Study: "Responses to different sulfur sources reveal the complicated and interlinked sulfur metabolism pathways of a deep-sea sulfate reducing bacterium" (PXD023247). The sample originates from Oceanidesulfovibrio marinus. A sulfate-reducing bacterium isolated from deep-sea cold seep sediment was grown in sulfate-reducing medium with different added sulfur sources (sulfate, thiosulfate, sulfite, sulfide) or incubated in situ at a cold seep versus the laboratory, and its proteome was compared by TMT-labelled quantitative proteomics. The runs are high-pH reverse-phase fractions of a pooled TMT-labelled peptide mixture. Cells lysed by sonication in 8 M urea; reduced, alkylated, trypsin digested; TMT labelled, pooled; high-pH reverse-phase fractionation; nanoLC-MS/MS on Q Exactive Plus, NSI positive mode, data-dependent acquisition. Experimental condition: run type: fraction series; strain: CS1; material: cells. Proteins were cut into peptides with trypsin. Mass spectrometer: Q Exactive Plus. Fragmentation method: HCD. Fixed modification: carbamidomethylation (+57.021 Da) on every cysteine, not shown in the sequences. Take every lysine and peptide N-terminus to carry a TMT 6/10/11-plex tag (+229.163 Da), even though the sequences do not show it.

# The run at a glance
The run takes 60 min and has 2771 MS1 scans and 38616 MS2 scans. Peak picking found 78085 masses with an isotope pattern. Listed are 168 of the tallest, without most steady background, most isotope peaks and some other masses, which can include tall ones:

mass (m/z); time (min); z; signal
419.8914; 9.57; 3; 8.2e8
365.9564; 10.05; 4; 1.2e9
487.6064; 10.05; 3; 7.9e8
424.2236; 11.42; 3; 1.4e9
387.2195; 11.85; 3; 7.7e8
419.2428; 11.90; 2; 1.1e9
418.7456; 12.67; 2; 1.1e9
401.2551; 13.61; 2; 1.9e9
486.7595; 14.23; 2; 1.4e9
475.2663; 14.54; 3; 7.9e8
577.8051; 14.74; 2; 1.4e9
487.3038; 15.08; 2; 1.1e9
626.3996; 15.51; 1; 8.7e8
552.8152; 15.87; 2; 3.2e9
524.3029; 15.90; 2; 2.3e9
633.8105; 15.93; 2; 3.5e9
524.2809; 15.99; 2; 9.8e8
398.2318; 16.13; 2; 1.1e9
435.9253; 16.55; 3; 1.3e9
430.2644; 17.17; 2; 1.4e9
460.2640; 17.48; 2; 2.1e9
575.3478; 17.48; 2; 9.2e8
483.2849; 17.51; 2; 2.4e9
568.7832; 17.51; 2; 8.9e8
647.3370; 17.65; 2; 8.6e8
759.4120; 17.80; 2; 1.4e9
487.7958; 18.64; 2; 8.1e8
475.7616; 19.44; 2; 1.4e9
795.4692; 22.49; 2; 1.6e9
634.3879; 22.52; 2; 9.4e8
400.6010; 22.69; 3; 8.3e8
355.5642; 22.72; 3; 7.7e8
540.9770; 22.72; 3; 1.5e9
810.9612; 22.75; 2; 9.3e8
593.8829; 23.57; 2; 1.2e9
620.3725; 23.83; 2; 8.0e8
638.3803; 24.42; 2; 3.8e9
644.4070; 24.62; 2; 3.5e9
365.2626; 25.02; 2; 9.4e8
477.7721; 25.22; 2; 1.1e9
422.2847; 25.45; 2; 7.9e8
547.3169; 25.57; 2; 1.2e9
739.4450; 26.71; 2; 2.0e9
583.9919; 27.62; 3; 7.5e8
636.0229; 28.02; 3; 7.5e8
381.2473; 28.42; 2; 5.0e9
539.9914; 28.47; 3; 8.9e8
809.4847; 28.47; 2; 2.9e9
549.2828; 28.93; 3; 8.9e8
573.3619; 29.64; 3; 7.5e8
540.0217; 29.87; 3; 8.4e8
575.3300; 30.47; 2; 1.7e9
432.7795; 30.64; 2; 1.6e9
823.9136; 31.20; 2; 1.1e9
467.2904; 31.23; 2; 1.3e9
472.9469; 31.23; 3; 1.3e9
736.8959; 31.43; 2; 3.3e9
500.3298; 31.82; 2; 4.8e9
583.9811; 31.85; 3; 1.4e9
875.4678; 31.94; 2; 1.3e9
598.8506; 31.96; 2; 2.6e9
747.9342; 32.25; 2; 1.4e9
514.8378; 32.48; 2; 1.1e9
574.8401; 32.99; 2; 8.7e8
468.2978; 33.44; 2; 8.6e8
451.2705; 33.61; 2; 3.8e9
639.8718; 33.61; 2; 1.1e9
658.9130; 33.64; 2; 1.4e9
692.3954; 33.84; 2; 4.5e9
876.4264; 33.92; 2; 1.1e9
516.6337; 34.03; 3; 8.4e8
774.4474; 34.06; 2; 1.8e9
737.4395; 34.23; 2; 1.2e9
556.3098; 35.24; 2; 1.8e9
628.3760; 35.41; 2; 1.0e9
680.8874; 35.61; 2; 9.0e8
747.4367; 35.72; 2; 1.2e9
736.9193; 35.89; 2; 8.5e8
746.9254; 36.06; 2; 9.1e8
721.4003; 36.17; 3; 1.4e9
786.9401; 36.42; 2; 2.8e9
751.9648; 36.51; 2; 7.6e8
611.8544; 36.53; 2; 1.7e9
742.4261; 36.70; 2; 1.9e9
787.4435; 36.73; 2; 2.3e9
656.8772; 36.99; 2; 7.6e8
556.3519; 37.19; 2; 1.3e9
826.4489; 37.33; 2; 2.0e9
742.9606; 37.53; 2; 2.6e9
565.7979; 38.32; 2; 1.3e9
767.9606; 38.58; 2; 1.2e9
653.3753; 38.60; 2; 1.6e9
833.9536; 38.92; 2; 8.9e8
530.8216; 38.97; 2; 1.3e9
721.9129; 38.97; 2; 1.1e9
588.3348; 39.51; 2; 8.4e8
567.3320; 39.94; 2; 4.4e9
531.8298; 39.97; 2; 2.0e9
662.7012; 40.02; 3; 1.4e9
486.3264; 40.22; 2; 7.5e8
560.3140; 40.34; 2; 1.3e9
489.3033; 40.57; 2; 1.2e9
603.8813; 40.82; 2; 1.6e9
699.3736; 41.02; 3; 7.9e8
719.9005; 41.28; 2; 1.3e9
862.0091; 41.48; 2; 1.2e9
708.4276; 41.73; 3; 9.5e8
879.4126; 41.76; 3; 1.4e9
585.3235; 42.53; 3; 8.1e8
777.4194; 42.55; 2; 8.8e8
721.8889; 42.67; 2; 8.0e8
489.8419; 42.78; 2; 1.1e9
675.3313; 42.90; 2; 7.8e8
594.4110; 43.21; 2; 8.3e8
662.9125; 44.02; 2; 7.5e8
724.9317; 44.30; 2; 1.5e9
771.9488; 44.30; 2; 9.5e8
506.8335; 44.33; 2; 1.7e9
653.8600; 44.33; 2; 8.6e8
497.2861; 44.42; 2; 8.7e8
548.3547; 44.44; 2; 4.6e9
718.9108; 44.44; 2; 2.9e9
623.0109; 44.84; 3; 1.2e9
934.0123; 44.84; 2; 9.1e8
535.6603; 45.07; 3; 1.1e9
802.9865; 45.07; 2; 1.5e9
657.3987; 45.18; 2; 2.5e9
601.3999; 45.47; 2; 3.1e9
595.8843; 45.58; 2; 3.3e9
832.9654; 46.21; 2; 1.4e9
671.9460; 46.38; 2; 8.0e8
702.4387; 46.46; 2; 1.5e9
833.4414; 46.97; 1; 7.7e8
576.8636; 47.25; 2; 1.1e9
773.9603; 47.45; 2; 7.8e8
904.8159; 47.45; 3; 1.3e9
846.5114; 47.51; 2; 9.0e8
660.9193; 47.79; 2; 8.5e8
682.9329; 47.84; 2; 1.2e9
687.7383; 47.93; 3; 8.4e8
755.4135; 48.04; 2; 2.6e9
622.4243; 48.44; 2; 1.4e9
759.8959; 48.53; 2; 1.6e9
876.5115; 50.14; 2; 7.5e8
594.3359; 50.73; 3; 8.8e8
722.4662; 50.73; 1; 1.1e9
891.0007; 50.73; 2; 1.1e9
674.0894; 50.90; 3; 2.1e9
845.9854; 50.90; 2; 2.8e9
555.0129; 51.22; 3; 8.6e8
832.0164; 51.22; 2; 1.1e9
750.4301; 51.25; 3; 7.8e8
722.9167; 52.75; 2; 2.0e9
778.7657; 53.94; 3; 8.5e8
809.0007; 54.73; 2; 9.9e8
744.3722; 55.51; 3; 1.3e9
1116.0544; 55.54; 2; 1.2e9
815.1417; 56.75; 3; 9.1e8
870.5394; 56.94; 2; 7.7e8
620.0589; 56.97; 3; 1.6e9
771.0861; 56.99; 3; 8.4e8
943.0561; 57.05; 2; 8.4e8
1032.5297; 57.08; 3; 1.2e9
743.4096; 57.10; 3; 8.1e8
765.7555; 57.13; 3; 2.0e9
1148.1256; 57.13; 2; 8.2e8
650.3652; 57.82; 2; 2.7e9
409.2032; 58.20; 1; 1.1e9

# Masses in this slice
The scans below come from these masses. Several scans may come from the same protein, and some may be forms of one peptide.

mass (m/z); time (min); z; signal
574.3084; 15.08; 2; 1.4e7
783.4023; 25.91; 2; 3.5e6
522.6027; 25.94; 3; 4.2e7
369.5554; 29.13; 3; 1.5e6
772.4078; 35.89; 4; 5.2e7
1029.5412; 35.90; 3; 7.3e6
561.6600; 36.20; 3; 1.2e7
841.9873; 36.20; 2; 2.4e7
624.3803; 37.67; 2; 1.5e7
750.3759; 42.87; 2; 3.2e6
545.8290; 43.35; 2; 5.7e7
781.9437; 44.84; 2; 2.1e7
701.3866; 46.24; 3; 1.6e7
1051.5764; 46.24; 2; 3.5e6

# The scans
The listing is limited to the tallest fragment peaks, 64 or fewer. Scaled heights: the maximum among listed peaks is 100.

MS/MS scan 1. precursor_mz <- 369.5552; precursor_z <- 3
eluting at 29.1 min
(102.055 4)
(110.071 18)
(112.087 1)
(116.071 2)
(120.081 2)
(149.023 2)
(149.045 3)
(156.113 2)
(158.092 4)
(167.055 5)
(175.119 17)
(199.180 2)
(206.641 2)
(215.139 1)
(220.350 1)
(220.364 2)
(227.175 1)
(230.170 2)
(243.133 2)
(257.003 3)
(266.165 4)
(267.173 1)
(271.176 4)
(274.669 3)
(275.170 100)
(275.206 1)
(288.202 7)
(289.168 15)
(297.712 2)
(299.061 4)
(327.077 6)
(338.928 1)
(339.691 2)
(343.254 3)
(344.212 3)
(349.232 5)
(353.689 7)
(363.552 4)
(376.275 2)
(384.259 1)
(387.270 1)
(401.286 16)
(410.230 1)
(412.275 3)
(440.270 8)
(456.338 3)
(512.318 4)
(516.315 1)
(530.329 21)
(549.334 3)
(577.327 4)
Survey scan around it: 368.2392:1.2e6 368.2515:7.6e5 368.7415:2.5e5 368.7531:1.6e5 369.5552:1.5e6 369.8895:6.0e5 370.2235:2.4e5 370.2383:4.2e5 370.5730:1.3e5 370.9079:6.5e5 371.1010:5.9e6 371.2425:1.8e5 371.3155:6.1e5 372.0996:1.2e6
Ranking:
- ELSM[Oxidation]LLR [fairly high, 95%]
From: Efflux RND transporter periplasmic adaptor subunit (DQK91_16955, A0A6P1ZDY5)
Peak identities: 175.12 [y1], 288.20 [y2], 401.29 [y3], 274.67 [y4(2+)], 158.09 [y1-NH3], 271.18 [y2-NH3], 384.26 [y3-NH3], 363.55 [parent-H2O(3+)], 102.06 [immonium E], 112.09 [immonium R-NH3], 230.17 [intact tag]

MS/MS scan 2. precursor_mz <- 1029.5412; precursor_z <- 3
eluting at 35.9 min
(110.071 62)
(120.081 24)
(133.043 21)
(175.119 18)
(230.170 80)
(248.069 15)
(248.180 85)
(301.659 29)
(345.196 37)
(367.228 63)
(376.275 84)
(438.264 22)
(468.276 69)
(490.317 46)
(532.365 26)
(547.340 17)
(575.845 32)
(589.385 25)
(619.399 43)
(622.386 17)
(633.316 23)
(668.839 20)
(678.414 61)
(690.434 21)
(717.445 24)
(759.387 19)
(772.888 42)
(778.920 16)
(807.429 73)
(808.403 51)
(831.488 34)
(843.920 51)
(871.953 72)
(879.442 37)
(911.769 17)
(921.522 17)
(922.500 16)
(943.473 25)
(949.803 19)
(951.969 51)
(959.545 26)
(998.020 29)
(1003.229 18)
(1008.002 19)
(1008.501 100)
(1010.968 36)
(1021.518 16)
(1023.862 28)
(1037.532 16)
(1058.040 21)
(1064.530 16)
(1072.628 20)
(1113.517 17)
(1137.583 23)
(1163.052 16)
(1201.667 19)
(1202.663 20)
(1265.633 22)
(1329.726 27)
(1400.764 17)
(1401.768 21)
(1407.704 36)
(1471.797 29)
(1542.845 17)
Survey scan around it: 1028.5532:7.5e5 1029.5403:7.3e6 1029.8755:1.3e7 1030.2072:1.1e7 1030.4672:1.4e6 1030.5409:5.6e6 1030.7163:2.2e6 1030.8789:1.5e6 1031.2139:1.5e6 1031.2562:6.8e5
Ranking:
- HAALANDDLDAAHAAAQEIQNQVNK [high, 99%]
From: Efflux RND transporter periplasmic adaptor subunit (DQK91_16955, A0A6P1ZDY5)
Peak identities: 376.28 [y1], 490.32 [y2], 589.39 [y3], 717.45 [y4], 831.49 [y5], 959.55 [y6], 1072.63 [y7], 1201.67 [y8], 1329.73 [y9], 1400.76 [y10], 1471.80 [y11], 1542.85 [y12], 367.23 [b1], 438.26 [b2], 622.39 [b4], 922.50 [b7], 1037.53 [b8], 1265.63 [b10], 633.32 [b10(2+)], 668.84 [b11(2+)], 1407.70 [b12], 772.89 [b13(2+)], 808.40 [b14(2+)], 843.92 [b15(2+)], 879.44 [b16(2+)], 943.47 [b17(2+)], 1008.00 [b18(2+)], 1064.53 [b19(2+)], 1023.86 [parent-NH3(3+)], 110.07 [immonium H], 230.17 [intact tag], 1202.66 [y8 isotope], 1401.77 [y10 isotope]

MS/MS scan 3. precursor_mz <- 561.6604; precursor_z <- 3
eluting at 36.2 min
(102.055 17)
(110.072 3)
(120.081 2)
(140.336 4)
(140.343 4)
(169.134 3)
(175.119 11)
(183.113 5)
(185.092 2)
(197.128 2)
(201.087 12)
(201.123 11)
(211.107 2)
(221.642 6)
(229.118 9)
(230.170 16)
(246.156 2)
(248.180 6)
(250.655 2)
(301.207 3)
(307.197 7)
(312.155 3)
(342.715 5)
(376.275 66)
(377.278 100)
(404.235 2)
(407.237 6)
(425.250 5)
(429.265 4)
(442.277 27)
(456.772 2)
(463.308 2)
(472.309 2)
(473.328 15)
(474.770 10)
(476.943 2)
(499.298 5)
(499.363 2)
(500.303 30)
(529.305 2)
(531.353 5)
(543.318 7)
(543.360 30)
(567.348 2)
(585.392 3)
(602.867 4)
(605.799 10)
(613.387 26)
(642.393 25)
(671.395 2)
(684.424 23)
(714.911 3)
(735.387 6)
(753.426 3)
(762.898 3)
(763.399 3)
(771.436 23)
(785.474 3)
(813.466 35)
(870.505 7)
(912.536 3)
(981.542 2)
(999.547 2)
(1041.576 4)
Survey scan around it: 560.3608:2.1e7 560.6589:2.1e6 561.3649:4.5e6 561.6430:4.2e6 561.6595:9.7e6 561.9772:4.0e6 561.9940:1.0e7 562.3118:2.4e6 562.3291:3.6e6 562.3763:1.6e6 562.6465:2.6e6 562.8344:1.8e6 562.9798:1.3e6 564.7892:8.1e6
Ranking:
- AQALAEVEVTPVAR [high, 99%]
From: Efflux RND transporter periplasmic adaptor subunit (DQK91_16955, A0A6P1ZDY5)
Peak identities: 175.12 [y1], 246.16 [y2], 442.28 [y4], 221.64 [y4(2+)], 642.39 [y6], 771.44 [y7], 870.51 [y8], 999.55 [y9], 301.21 [b1], 429.27 [b2], 500.30 [b3], 613.39 [b4], 684.42 [b5], 813.47 [b6], 912.54 [b7], 1041.58 [b8], 425.25 [y4-NH3], 753.43 [y7-H2O], 981.54 [y9-H2O], 472.31 [a3], 585.39 [a4], 785.47 [a6], 102.06 [immonium E], 230.17 [intact tag]

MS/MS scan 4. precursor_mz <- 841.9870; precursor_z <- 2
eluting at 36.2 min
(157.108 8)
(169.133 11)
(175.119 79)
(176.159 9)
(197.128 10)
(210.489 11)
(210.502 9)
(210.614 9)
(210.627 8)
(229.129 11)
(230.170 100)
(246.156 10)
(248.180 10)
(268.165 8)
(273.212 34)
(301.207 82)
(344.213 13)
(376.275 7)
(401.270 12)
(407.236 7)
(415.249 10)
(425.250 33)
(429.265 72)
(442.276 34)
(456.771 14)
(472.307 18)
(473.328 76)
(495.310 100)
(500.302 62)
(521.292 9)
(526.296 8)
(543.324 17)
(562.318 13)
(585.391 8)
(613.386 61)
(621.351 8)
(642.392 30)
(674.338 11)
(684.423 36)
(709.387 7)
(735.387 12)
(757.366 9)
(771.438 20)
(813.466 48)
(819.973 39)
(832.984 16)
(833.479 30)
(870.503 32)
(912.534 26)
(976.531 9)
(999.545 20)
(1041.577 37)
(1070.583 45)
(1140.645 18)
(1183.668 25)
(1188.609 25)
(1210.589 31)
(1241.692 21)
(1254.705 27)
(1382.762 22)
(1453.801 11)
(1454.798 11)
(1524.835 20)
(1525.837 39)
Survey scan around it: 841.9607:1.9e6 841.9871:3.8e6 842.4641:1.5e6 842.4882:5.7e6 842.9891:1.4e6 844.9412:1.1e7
Same neutral mass as scan 3, at another charge and at about the same time. Shared peaks include that scan's b8, y1, y2, y4, y6, y7, y8 and y9.
Ranking:
- AQALAEVEVTPVAR [high, 99%]
From: Efflux RND transporter periplasmic adaptor subunit (DQK91_16955, A0A6P1ZDY5)
Peak identities: 175.12 [y1], 246.16 [y2], 442.28 [y4], 543.32 [y5], 642.39 [y6], 771.44 [y7], 870.50 [y8], 999.55 [y9], 1070.58 [y10], 1183.67 [y11], 1254.71 [y12], 1382.76 [y13], 301.21 [b1], 429.27 [b2], 500.30 [b3], 613.39 [b4], 684.42 [b5], 813.47 [b6], 912.53 [b7], 1041.58 [b8], 1140.65 [b9], 1241.69 [b10], 157.11 [y1-H2O], 229.13 [y2-NH3], 425.25 [y4-NH3], 526.30 [y5-NH3], 273.21 [a1], 401.27 [a2], 472.31 [a3], 585.39 [a4], 832.98 [parent-H2O(2+)], 833.48 [parent-NH3(2+)], 169.13 [internal-PV-CO], 197.13 [internal-PV], 268.17 [internal-PVA], 230.17 [intact tag]

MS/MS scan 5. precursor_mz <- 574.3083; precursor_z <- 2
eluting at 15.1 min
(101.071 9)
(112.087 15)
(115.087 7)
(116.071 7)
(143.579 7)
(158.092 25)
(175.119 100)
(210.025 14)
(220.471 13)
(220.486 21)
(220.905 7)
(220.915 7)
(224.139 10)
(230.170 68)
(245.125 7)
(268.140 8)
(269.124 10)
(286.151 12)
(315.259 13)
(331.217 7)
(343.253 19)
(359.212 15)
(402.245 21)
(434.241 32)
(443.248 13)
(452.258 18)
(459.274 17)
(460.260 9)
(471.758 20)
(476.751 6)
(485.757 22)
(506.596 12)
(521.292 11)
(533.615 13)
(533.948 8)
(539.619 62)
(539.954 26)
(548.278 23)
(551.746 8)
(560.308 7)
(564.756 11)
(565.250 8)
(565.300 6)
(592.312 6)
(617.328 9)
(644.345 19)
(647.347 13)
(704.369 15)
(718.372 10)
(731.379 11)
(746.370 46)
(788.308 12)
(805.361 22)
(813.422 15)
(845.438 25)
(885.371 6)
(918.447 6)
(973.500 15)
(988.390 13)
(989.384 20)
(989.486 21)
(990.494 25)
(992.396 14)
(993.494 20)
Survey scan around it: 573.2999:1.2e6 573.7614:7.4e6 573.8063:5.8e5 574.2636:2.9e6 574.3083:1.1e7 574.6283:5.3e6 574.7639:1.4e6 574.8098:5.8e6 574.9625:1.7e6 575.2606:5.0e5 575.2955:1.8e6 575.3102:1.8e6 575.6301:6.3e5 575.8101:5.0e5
Ranking:
- LGCGEVQR [high, 98%]
From: Efflux RND transporter periplasmic adaptor subunit (DQK91_16955, A0A6P1ZDY5)
Peak identities: 175.12 [y1], 402.25 [y3], 805.36 [y7], 343.25 [b1], 560.31 [b3], 617.33 [b4], 746.37 [b5], 845.44 [b6], 973.50 [b7], 158.09 [y1-NH3], 286.15 [y2-NH3], 315.26 [a1], 718.37 [a5], 565.30 [parent-H2O(2+)], 101.07 [immonium Q], 112.09 [immonium R-NH3], 230.17 [intact tag]

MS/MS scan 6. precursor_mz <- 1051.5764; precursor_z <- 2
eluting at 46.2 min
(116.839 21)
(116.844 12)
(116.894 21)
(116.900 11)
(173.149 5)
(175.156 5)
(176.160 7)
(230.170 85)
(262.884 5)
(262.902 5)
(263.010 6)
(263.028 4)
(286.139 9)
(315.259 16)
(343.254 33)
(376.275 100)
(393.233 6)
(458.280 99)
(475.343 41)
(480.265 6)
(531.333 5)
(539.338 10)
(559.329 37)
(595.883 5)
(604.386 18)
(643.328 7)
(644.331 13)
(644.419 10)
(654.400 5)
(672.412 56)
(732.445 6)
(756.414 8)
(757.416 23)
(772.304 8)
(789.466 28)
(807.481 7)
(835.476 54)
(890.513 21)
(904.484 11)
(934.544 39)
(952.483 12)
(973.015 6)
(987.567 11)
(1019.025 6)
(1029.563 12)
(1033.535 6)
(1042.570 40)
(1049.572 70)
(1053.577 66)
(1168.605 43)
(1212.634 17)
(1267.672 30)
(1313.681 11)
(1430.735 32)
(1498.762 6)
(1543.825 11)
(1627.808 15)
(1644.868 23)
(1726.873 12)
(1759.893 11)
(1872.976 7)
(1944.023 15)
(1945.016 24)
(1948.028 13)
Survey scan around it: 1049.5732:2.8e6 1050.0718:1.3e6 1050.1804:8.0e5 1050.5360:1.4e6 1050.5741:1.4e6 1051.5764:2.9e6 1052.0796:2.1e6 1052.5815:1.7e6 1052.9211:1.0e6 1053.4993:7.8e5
Ranking:
- LDTLYVDYTGQEVK [high, 99%]
From: Efflux RND transporter periplasmic adaptor subunit (DQK91_16955, A0A6P1ZDY5)
Peak identities: 376.28 [y1], 475.34 [y2], 604.39 [y3], 732.45 [y4], 789.47 [y5], 890.51 [y6], 1053.58 [y7], 1168.61 [y8], 1267.67 [y9], 1430.74 [y10], 1543.83 [y11], 1644.87 [y12], 1759.89 [y13], 343.25 [b1], 458.28 [b2], 559.33 [b3], 672.41 [b4], 835.48 [b5], 934.54 [b6], 1049.57 [b7], 1212.63 [b8], 1313.68 [b9], 1498.76 [b11], 1627.81 [b12], 1726.87 [b13], 654.40 [b4-H2O], 315.26 [a1], 531.33 [a3], 644.42 [a4], 807.48 [a5], 1042.57 [parent-H2O(2+)], 230.17 [intact tag]

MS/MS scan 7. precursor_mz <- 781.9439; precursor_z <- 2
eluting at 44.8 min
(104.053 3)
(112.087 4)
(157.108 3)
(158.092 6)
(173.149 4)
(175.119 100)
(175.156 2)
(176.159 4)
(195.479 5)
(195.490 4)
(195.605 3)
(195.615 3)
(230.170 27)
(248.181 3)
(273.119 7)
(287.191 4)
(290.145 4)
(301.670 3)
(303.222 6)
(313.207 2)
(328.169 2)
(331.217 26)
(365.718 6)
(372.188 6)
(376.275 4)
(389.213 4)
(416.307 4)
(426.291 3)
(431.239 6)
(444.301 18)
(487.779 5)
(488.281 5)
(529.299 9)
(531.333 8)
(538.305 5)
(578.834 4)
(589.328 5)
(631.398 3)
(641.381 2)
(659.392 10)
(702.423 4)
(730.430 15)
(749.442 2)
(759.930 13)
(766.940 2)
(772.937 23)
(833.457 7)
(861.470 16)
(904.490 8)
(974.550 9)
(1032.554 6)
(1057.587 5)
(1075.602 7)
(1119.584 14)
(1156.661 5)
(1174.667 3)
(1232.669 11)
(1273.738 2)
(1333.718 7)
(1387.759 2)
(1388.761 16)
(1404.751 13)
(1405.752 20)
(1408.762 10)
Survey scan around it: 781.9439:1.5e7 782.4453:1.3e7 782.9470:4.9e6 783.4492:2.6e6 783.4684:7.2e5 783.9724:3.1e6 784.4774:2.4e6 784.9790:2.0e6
Ranking:
- TLSQAMLTVVDR [high, 99%]
From: Efflux RND transporter periplasmic adaptor subunit (DQK91_16955, A0A6P1ZDY5)
Peak identities: 175.12 [y1], 290.15 [y2], 389.21 [y3], 488.28 [y4], 589.33 [y5], 833.46 [y7], 904.49 [y8], 1032.55 [y9], 1119.58 [y10], 1232.67 [y11], 331.22 [b1], 444.30 [b2], 531.33 [b3], 659.39 [b4], 730.43 [b5], 861.47 [b6], 974.55 [b7], 1075.60 [b8], 1174.67 [b9], 1273.74 [b10], 1388.76 [b11], 157.11 [y1-H2O], 158.09 [y1-NH3], 273.12 [y2-NH3], 372.19 [y3-NH3], 426.29 [b2-H2O], 641.38 [b4-H2O], 1057.59 [b8-H2O], 1156.66 [b9-H2O], 303.22 [a1], 416.31 [a2], 631.40 [a4], 772.94 [parent-H2O(2+)], 104.05 [immonium M], 112.09 [immonium R-NH3], 230.17 [intact tag]

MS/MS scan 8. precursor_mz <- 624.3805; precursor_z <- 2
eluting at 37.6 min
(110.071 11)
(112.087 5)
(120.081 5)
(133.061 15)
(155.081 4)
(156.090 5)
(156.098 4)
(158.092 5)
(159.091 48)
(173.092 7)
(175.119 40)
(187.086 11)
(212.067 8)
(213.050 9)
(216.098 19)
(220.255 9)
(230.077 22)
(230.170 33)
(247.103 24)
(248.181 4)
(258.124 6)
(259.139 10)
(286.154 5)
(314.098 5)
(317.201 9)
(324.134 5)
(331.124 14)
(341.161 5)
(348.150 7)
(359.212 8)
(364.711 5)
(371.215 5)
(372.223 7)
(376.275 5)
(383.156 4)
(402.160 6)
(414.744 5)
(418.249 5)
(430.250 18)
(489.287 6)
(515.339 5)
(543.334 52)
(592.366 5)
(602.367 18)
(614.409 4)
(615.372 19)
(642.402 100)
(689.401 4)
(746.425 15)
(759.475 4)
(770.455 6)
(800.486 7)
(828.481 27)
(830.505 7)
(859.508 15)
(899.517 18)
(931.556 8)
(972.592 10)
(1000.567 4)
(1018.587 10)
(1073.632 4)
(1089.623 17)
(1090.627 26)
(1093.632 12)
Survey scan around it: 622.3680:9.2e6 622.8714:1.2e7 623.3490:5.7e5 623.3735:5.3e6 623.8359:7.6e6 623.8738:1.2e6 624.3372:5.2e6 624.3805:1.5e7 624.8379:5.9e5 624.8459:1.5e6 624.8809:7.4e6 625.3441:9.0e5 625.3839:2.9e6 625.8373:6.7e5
Ranking:
- STALSGLLTR [high, 99%]
From: Efflux RND transporter periplasmic adaptor subunit (DQK91_16955, A0A6P1ZDY5)
Peak identities: 175.12 [y1], 759.48 [y7], 830.51 [y8], 931.56 [y9], 317.20 [b1], 418.25 [b2], 489.29 [b3], 602.37 [b4], 689.40 [b5], 746.43 [b6], 859.51 [b7], 972.59 [b8], 1073.63 [b9], 158.09 [y1-NH3], 259.14 [y2-NH3], 372.22 [y3-NH3], 615.37 [parent-H2O(2+)], 112.09 [immonium R-NH3], 230.17 [intact tag]

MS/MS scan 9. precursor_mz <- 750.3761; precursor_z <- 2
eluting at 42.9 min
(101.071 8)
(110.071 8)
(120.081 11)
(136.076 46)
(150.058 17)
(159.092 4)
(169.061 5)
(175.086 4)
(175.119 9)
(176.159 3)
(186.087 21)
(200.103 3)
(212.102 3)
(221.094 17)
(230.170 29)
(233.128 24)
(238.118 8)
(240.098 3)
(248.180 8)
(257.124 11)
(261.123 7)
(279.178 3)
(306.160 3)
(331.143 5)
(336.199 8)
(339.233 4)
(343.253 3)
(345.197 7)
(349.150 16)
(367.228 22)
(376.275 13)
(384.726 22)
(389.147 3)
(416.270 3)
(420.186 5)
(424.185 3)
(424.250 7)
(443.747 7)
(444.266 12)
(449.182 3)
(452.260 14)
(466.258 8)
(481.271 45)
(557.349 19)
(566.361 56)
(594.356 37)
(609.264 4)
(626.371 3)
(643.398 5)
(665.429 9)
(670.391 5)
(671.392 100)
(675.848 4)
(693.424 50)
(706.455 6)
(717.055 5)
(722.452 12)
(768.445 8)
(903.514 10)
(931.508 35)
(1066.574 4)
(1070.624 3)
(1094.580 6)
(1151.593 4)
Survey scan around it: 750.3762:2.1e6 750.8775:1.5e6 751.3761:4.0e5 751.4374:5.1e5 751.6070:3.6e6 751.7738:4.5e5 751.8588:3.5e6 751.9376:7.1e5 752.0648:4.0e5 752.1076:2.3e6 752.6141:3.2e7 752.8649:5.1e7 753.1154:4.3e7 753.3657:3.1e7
Ranking:
- DVLNPYYGQAM [high, 99%]
From: Efflux RND transporter periplasmic adaptor subunit (DQK91_16955, A0A6P1ZDY5)
Peak identities: 150.06 [y1], 221.09 [y2], 349.15 [y3], 345.20 [b1], 444.27 [b2], 557.35 [b3], 671.39 [b4], 768.45 [b5], 931.51 [b6], 1094.58 [b7], 1151.59 [b8], 331.14 [y3-H2O], 389.15 [y4-NH3], 416.27 [a2], 643.40 [a4], 903.51 [a6], 1066.57 [a7], 257.12 [internal-GQA], 420.19 [internal-YGQA], 424.19 [internal-PYY], 609.26 [internal-PYYGQ], 101.07 [immonium Q], 136.08 [immonium Y], 230.17 [intact tag]

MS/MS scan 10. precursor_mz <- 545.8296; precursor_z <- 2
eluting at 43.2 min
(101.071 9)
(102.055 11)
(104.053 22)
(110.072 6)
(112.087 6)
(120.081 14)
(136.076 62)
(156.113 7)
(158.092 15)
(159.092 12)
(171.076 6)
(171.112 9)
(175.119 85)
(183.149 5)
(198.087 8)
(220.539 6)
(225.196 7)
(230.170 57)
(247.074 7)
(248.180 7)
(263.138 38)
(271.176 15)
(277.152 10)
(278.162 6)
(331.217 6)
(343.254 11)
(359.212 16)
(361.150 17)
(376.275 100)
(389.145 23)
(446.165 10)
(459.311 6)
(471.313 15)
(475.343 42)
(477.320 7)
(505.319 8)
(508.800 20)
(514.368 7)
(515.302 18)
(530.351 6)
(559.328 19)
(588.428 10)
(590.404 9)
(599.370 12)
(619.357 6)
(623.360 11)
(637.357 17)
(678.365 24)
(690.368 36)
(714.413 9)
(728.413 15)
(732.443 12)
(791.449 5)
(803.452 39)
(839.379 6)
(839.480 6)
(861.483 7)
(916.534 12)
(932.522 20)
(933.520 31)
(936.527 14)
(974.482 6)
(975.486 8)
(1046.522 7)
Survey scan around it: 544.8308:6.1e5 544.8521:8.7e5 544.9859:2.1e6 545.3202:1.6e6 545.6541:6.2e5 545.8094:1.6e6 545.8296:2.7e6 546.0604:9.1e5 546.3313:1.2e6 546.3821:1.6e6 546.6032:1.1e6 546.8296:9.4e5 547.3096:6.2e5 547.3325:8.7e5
Ranking:
- ELSMLLR [high, 99%]
From: Efflux RND transporter periplasmic adaptor subunit (DQK91_16955, A0A6P1ZDY5)
Peak identities: 175.12 [y1], 619.36 [y5], 732.44 [y6], 359.21 [b1], 559.33 [b3], 690.37 [b4], 803.45 [b5], 916.53 [b6], 158.09 [y1-NH3], 271.18 [y2-NH3], 515.30 [y4-NH3], 331.22 [a1], 102.06 [immonium E], 104.05 [immonium M], 112.09 [immonium R-NH3], 230.17 [intact tag]

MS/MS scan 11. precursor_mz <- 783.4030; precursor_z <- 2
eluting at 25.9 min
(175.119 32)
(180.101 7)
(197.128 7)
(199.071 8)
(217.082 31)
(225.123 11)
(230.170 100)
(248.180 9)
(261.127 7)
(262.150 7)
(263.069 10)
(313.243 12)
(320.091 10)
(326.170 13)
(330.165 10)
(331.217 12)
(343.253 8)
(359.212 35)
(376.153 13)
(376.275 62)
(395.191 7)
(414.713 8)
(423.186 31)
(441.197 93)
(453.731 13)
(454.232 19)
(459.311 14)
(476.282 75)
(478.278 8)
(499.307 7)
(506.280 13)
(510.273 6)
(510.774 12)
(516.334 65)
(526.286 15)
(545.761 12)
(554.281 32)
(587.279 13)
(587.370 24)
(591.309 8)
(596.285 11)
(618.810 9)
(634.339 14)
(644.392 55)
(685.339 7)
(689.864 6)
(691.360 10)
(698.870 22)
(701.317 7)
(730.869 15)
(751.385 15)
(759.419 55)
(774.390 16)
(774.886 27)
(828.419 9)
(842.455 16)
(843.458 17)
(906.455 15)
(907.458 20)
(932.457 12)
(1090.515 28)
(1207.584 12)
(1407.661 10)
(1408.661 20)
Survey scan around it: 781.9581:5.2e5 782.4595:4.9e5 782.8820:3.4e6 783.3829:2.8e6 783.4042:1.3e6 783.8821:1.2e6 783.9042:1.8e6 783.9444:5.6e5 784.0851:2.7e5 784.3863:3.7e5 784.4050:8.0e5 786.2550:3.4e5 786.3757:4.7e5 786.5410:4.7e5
Ranking:
- EFQGHFDTLSR [high, 99%]
From: Efflux RND transporter periplasmic adaptor subunit (DQK91_16955, A0A6P1ZDY5)
Peak identities: 175.12 [y1], 262.15 [y2], 476.28 [y4], 591.31 [y5], 932.46 [y8], 1207.58 [y10], 359.21 [b1], 506.28 [b2], 634.34 [b3], 691.36 [b4], 828.42 [b5], 414.71 [b5(2+)], 1090.52 [b7], 545.76 [b7(2+)], 596.29 [b8(2+)], 587.28 [b8-H2O(2+)], 331.22 [a1], 774.39 [parent-H2O(2+)], 774.89 [parent-NH3(2+)], 330.17 [internal-DTL], 230.17 [intact tag]

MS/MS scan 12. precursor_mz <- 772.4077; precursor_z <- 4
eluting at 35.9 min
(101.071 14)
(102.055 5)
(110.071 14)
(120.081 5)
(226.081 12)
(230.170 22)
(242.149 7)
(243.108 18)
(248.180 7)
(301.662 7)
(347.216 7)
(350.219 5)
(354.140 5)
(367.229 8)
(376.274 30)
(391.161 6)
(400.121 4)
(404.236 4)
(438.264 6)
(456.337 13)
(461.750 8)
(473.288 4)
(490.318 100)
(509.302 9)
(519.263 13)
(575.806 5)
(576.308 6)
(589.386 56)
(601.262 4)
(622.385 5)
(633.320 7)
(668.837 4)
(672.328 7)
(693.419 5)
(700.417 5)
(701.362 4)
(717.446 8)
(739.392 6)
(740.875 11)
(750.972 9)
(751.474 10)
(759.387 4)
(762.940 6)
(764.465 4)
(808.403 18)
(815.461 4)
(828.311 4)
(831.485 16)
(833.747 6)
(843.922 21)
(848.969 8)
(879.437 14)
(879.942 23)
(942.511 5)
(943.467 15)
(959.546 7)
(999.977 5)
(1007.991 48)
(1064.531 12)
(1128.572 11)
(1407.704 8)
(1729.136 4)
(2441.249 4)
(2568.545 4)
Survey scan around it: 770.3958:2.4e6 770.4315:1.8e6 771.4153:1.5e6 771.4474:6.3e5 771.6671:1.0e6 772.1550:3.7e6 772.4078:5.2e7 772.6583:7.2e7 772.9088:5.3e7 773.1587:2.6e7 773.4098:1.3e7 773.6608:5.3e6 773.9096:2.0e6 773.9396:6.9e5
The same neutral mass as scan 2, at another charge and at about the same time. Recurring here: that scan's b18(2+), b19(2+), y1, y2, y3, y4, y5 and y6.
Ranking:
- HAALANDDLDAAHAAAQEIQNQVNK [high, 99%]
From: Efflux RND transporter periplasmic adaptor subunit (DQK91_16955, A0A6P1ZDY5)
Peak identities: 376.27 [y1], 490.32 [y2], 589.39 [y3], 717.45 [y4], 831.49 [y5], 959.55 [y6], 367.23 [b1], 438.26 [b2], 509.30 [b3], 622.39 [b4], 693.42 [b5], 347.22 [b5(2+)], 404.24 [b6(2+)], 461.75 [b7(2+)], 519.26 [b8(2+)], 575.81 [b9(2+)], 633.32 [b10(2+)], 668.84 [b11(2+)], 1407.70 [b12], 808.40 [b14(2+)], 843.92 [b15(2+)], 879.44 [b16(2+)], 943.47 [b17(2+)], 1007.99 [b18(2+)], 672.33 [b18(3+)], 1064.53 [b19(2+)], 473.29 [y2-NH3], 700.42 [y4-NH3], 942.51 [y6-NH3], 242.15 [internal-IQ], 243.11 [internal-QN], 101.07 [immonium Q], 102.06 [immonium E], 110.07 [immonium H], 230.17 [intact tag], 576.31 [b9(2+) isotope], 879.94 [b16(2+) isotope]

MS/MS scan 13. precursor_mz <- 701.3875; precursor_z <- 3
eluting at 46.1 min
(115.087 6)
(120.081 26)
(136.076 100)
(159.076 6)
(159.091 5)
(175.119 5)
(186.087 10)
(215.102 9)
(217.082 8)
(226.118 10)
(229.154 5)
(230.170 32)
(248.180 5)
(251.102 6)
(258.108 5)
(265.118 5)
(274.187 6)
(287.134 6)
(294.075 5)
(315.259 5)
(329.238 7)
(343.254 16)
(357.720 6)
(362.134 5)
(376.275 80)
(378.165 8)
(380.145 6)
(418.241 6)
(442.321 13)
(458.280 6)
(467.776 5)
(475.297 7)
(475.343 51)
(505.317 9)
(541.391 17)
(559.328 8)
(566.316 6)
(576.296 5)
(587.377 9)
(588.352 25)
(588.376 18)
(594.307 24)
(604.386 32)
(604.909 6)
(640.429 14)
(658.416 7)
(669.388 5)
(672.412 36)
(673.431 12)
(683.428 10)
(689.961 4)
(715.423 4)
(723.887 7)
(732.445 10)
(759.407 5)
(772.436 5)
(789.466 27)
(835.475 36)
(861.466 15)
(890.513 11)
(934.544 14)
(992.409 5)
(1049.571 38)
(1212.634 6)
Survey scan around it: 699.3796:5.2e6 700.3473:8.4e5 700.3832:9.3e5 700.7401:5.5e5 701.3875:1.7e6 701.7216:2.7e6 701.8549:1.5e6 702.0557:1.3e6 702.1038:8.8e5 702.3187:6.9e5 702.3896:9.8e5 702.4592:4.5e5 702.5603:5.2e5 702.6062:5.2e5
The same neutral mass as scan 6, at another charge and at about the same time. The peaks in common include that scan's b7, b8, y1, y2, y3, y4, y5 and y6.
Ranking:
- LDTLYVDYTGQEVK [high, 99%]
From: Efflux RND transporter periplasmic adaptor subunit (DQK91_16955, A0A6P1ZDY5)
Peak identities: 376.28 [y1], 475.34 [y2], 604.39 [y3], 732.45 [y4], 789.47 [y5], 890.51 [y6], 343.25 [b1], 458.28 [b2], 559.33 [b3], 672.41 [b4], 835.48 [b5], 934.54 [b6], 1049.57 [b7], 1212.63 [b8], 715.42 [y4-NH3], 357.72 [y4-H2O(2+)], 772.44 [y5-NH3], 576.30 [y8-NH3(2+)], 315.26 [a1], 159.08 [internal-TG], 186.09 [internal-GQ], 215.10 [internal-VD], 217.08 [internal-DT], 258.11 [internal-QE], 265.12 [internal-YT], 287.13 [internal-TGQ], 362.13 [internal-DYT-H2O], 378.17 [internal-YVD], 380.15 [internal-DYT], 136.08 [immonium Y], 230.17 [intact tag]

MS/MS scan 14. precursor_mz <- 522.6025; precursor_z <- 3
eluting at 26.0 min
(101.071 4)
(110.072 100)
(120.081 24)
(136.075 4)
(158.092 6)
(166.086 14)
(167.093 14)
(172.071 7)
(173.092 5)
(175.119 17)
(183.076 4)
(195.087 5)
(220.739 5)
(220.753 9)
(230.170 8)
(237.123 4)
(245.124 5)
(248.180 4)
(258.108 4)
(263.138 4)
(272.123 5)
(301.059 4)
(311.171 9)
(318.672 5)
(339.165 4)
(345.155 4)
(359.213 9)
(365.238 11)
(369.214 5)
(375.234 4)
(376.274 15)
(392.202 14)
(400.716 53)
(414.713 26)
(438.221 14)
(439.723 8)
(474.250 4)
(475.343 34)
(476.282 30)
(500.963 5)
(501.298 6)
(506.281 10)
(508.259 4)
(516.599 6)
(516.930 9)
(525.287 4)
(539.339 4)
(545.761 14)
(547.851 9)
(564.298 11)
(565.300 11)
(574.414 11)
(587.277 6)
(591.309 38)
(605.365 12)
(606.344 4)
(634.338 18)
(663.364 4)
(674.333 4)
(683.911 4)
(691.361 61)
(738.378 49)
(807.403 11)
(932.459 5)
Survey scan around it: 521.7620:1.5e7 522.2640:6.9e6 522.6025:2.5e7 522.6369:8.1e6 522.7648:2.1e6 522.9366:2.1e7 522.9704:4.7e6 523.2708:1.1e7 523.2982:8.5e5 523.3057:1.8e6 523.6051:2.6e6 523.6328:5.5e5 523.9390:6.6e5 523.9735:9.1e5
Same neutral mass as scan 11, at another charge and at about the same time. Recurring here: that scan's b3, b4, b5(2+), b7(2+), y1, y4, y5 and y8.
Ranking:
- EFQGHFDTLSR [high, 99%]
From: Efflux RND transporter periplasmic adaptor subunit (DQK91_16955, A0A6P1ZDY5)
Peak identities: 175.12 [y1], 375.23 [y3], 476.28 [y4], 591.31 [y5], 738.38 [y6], 438.22 [y7(2+)], 932.46 [y8], 359.21 [b1], 506.28 [b2], 634.34 [b3], 691.36 [b4], 414.71 [b5(2+)], 545.76 [b7(2+)], 158.09 [y1-NH3], 245.12 [y2-NH3], 674.33 [b4-NH3], 587.28 [b8-H2O(2+)], 606.34 [a3], 663.36 [a4], 516.60 [parent-H2O(3+)], 516.93 [parent-NH3(3+)], 167.09 [internal-GH-CO], 195.09 [internal-GH], 101.07 [immonium Q], 110.07 [immonium H], 120.08 [immonium F], 230.17 [intact tag]

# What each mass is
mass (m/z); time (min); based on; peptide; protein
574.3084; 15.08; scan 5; LGCGEVQR; Efflux RND transporter periplasmic adaptor subunit (A0A6P1ZDY5)
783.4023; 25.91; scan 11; EFQGHFDTLSR; Efflux RND transporter periplasmic adaptor subunit (A0A6P1ZDY5)
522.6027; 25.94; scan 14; EFQGHFDTLSR; Efflux RND transporter periplasmic adaptor subunit (A0A6P1ZDY5)
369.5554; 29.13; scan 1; ELSM[Oxidation]LLR; Efflux RND transporter periplasmic adaptor subunit (A0A6P1ZDY5)
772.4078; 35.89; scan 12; HAALANDDLDAAHAAAQEIQNQVNK; Efflux RND transporter periplasmic adaptor subunit (A0A6P1ZDY5)
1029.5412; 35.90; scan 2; HAALANDDLDAAHAAAQEIQNQVNK; Efflux RND transporter periplasmic adaptor subunit (A0A6P1ZDY5)
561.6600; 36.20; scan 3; AQALAEVEVTPVAR; Efflux RND transporter periplasmic adaptor subunit (A0A6P1ZDY5)
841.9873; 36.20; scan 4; AQALAEVEVTPVAR; Efflux RND transporter periplasmic adaptor subunit (A0A6P1ZDY5)
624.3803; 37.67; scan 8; STALSGLLTR; Efflux RND transporter periplasmic adaptor subunit (A0A6P1ZDY5)
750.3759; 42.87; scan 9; DVLNPYYGQAM; Efflux RND transporter periplasmic adaptor subunit (A0A6P1ZDY5)
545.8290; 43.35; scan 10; ELSMLLR; Efflux RND transporter periplasmic adaptor subunit (A0A6P1ZDY5)
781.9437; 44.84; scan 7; TLSQAMLTVVDR; Efflux RND transporter periplasmic adaptor subunit (A0A6P1ZDY5)
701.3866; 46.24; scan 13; LDTLYVDYTGQEVK; Efflux RND transporter periplasmic adaptor subunit (A0A6P1ZDY5)
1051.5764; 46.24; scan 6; LDTLYVDYTGQEVK; Efflux RND transporter periplasmic adaptor subunit (A0A6P1ZDY5)

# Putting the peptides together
- Scans 1, 2, 3, 4, 5, 6, 7, 8, 9, 10, 11, 12, 13 and 14: 9 peptides of Efflux RND transporter periplasmic adaptor subunit (DQK91_16955, A0A6P1ZDY5). These scans cover residues 111-124, 155-168, 543-549, 570-580, 614-638, 683-692, 723-741 and 852-863 of its 917 residues.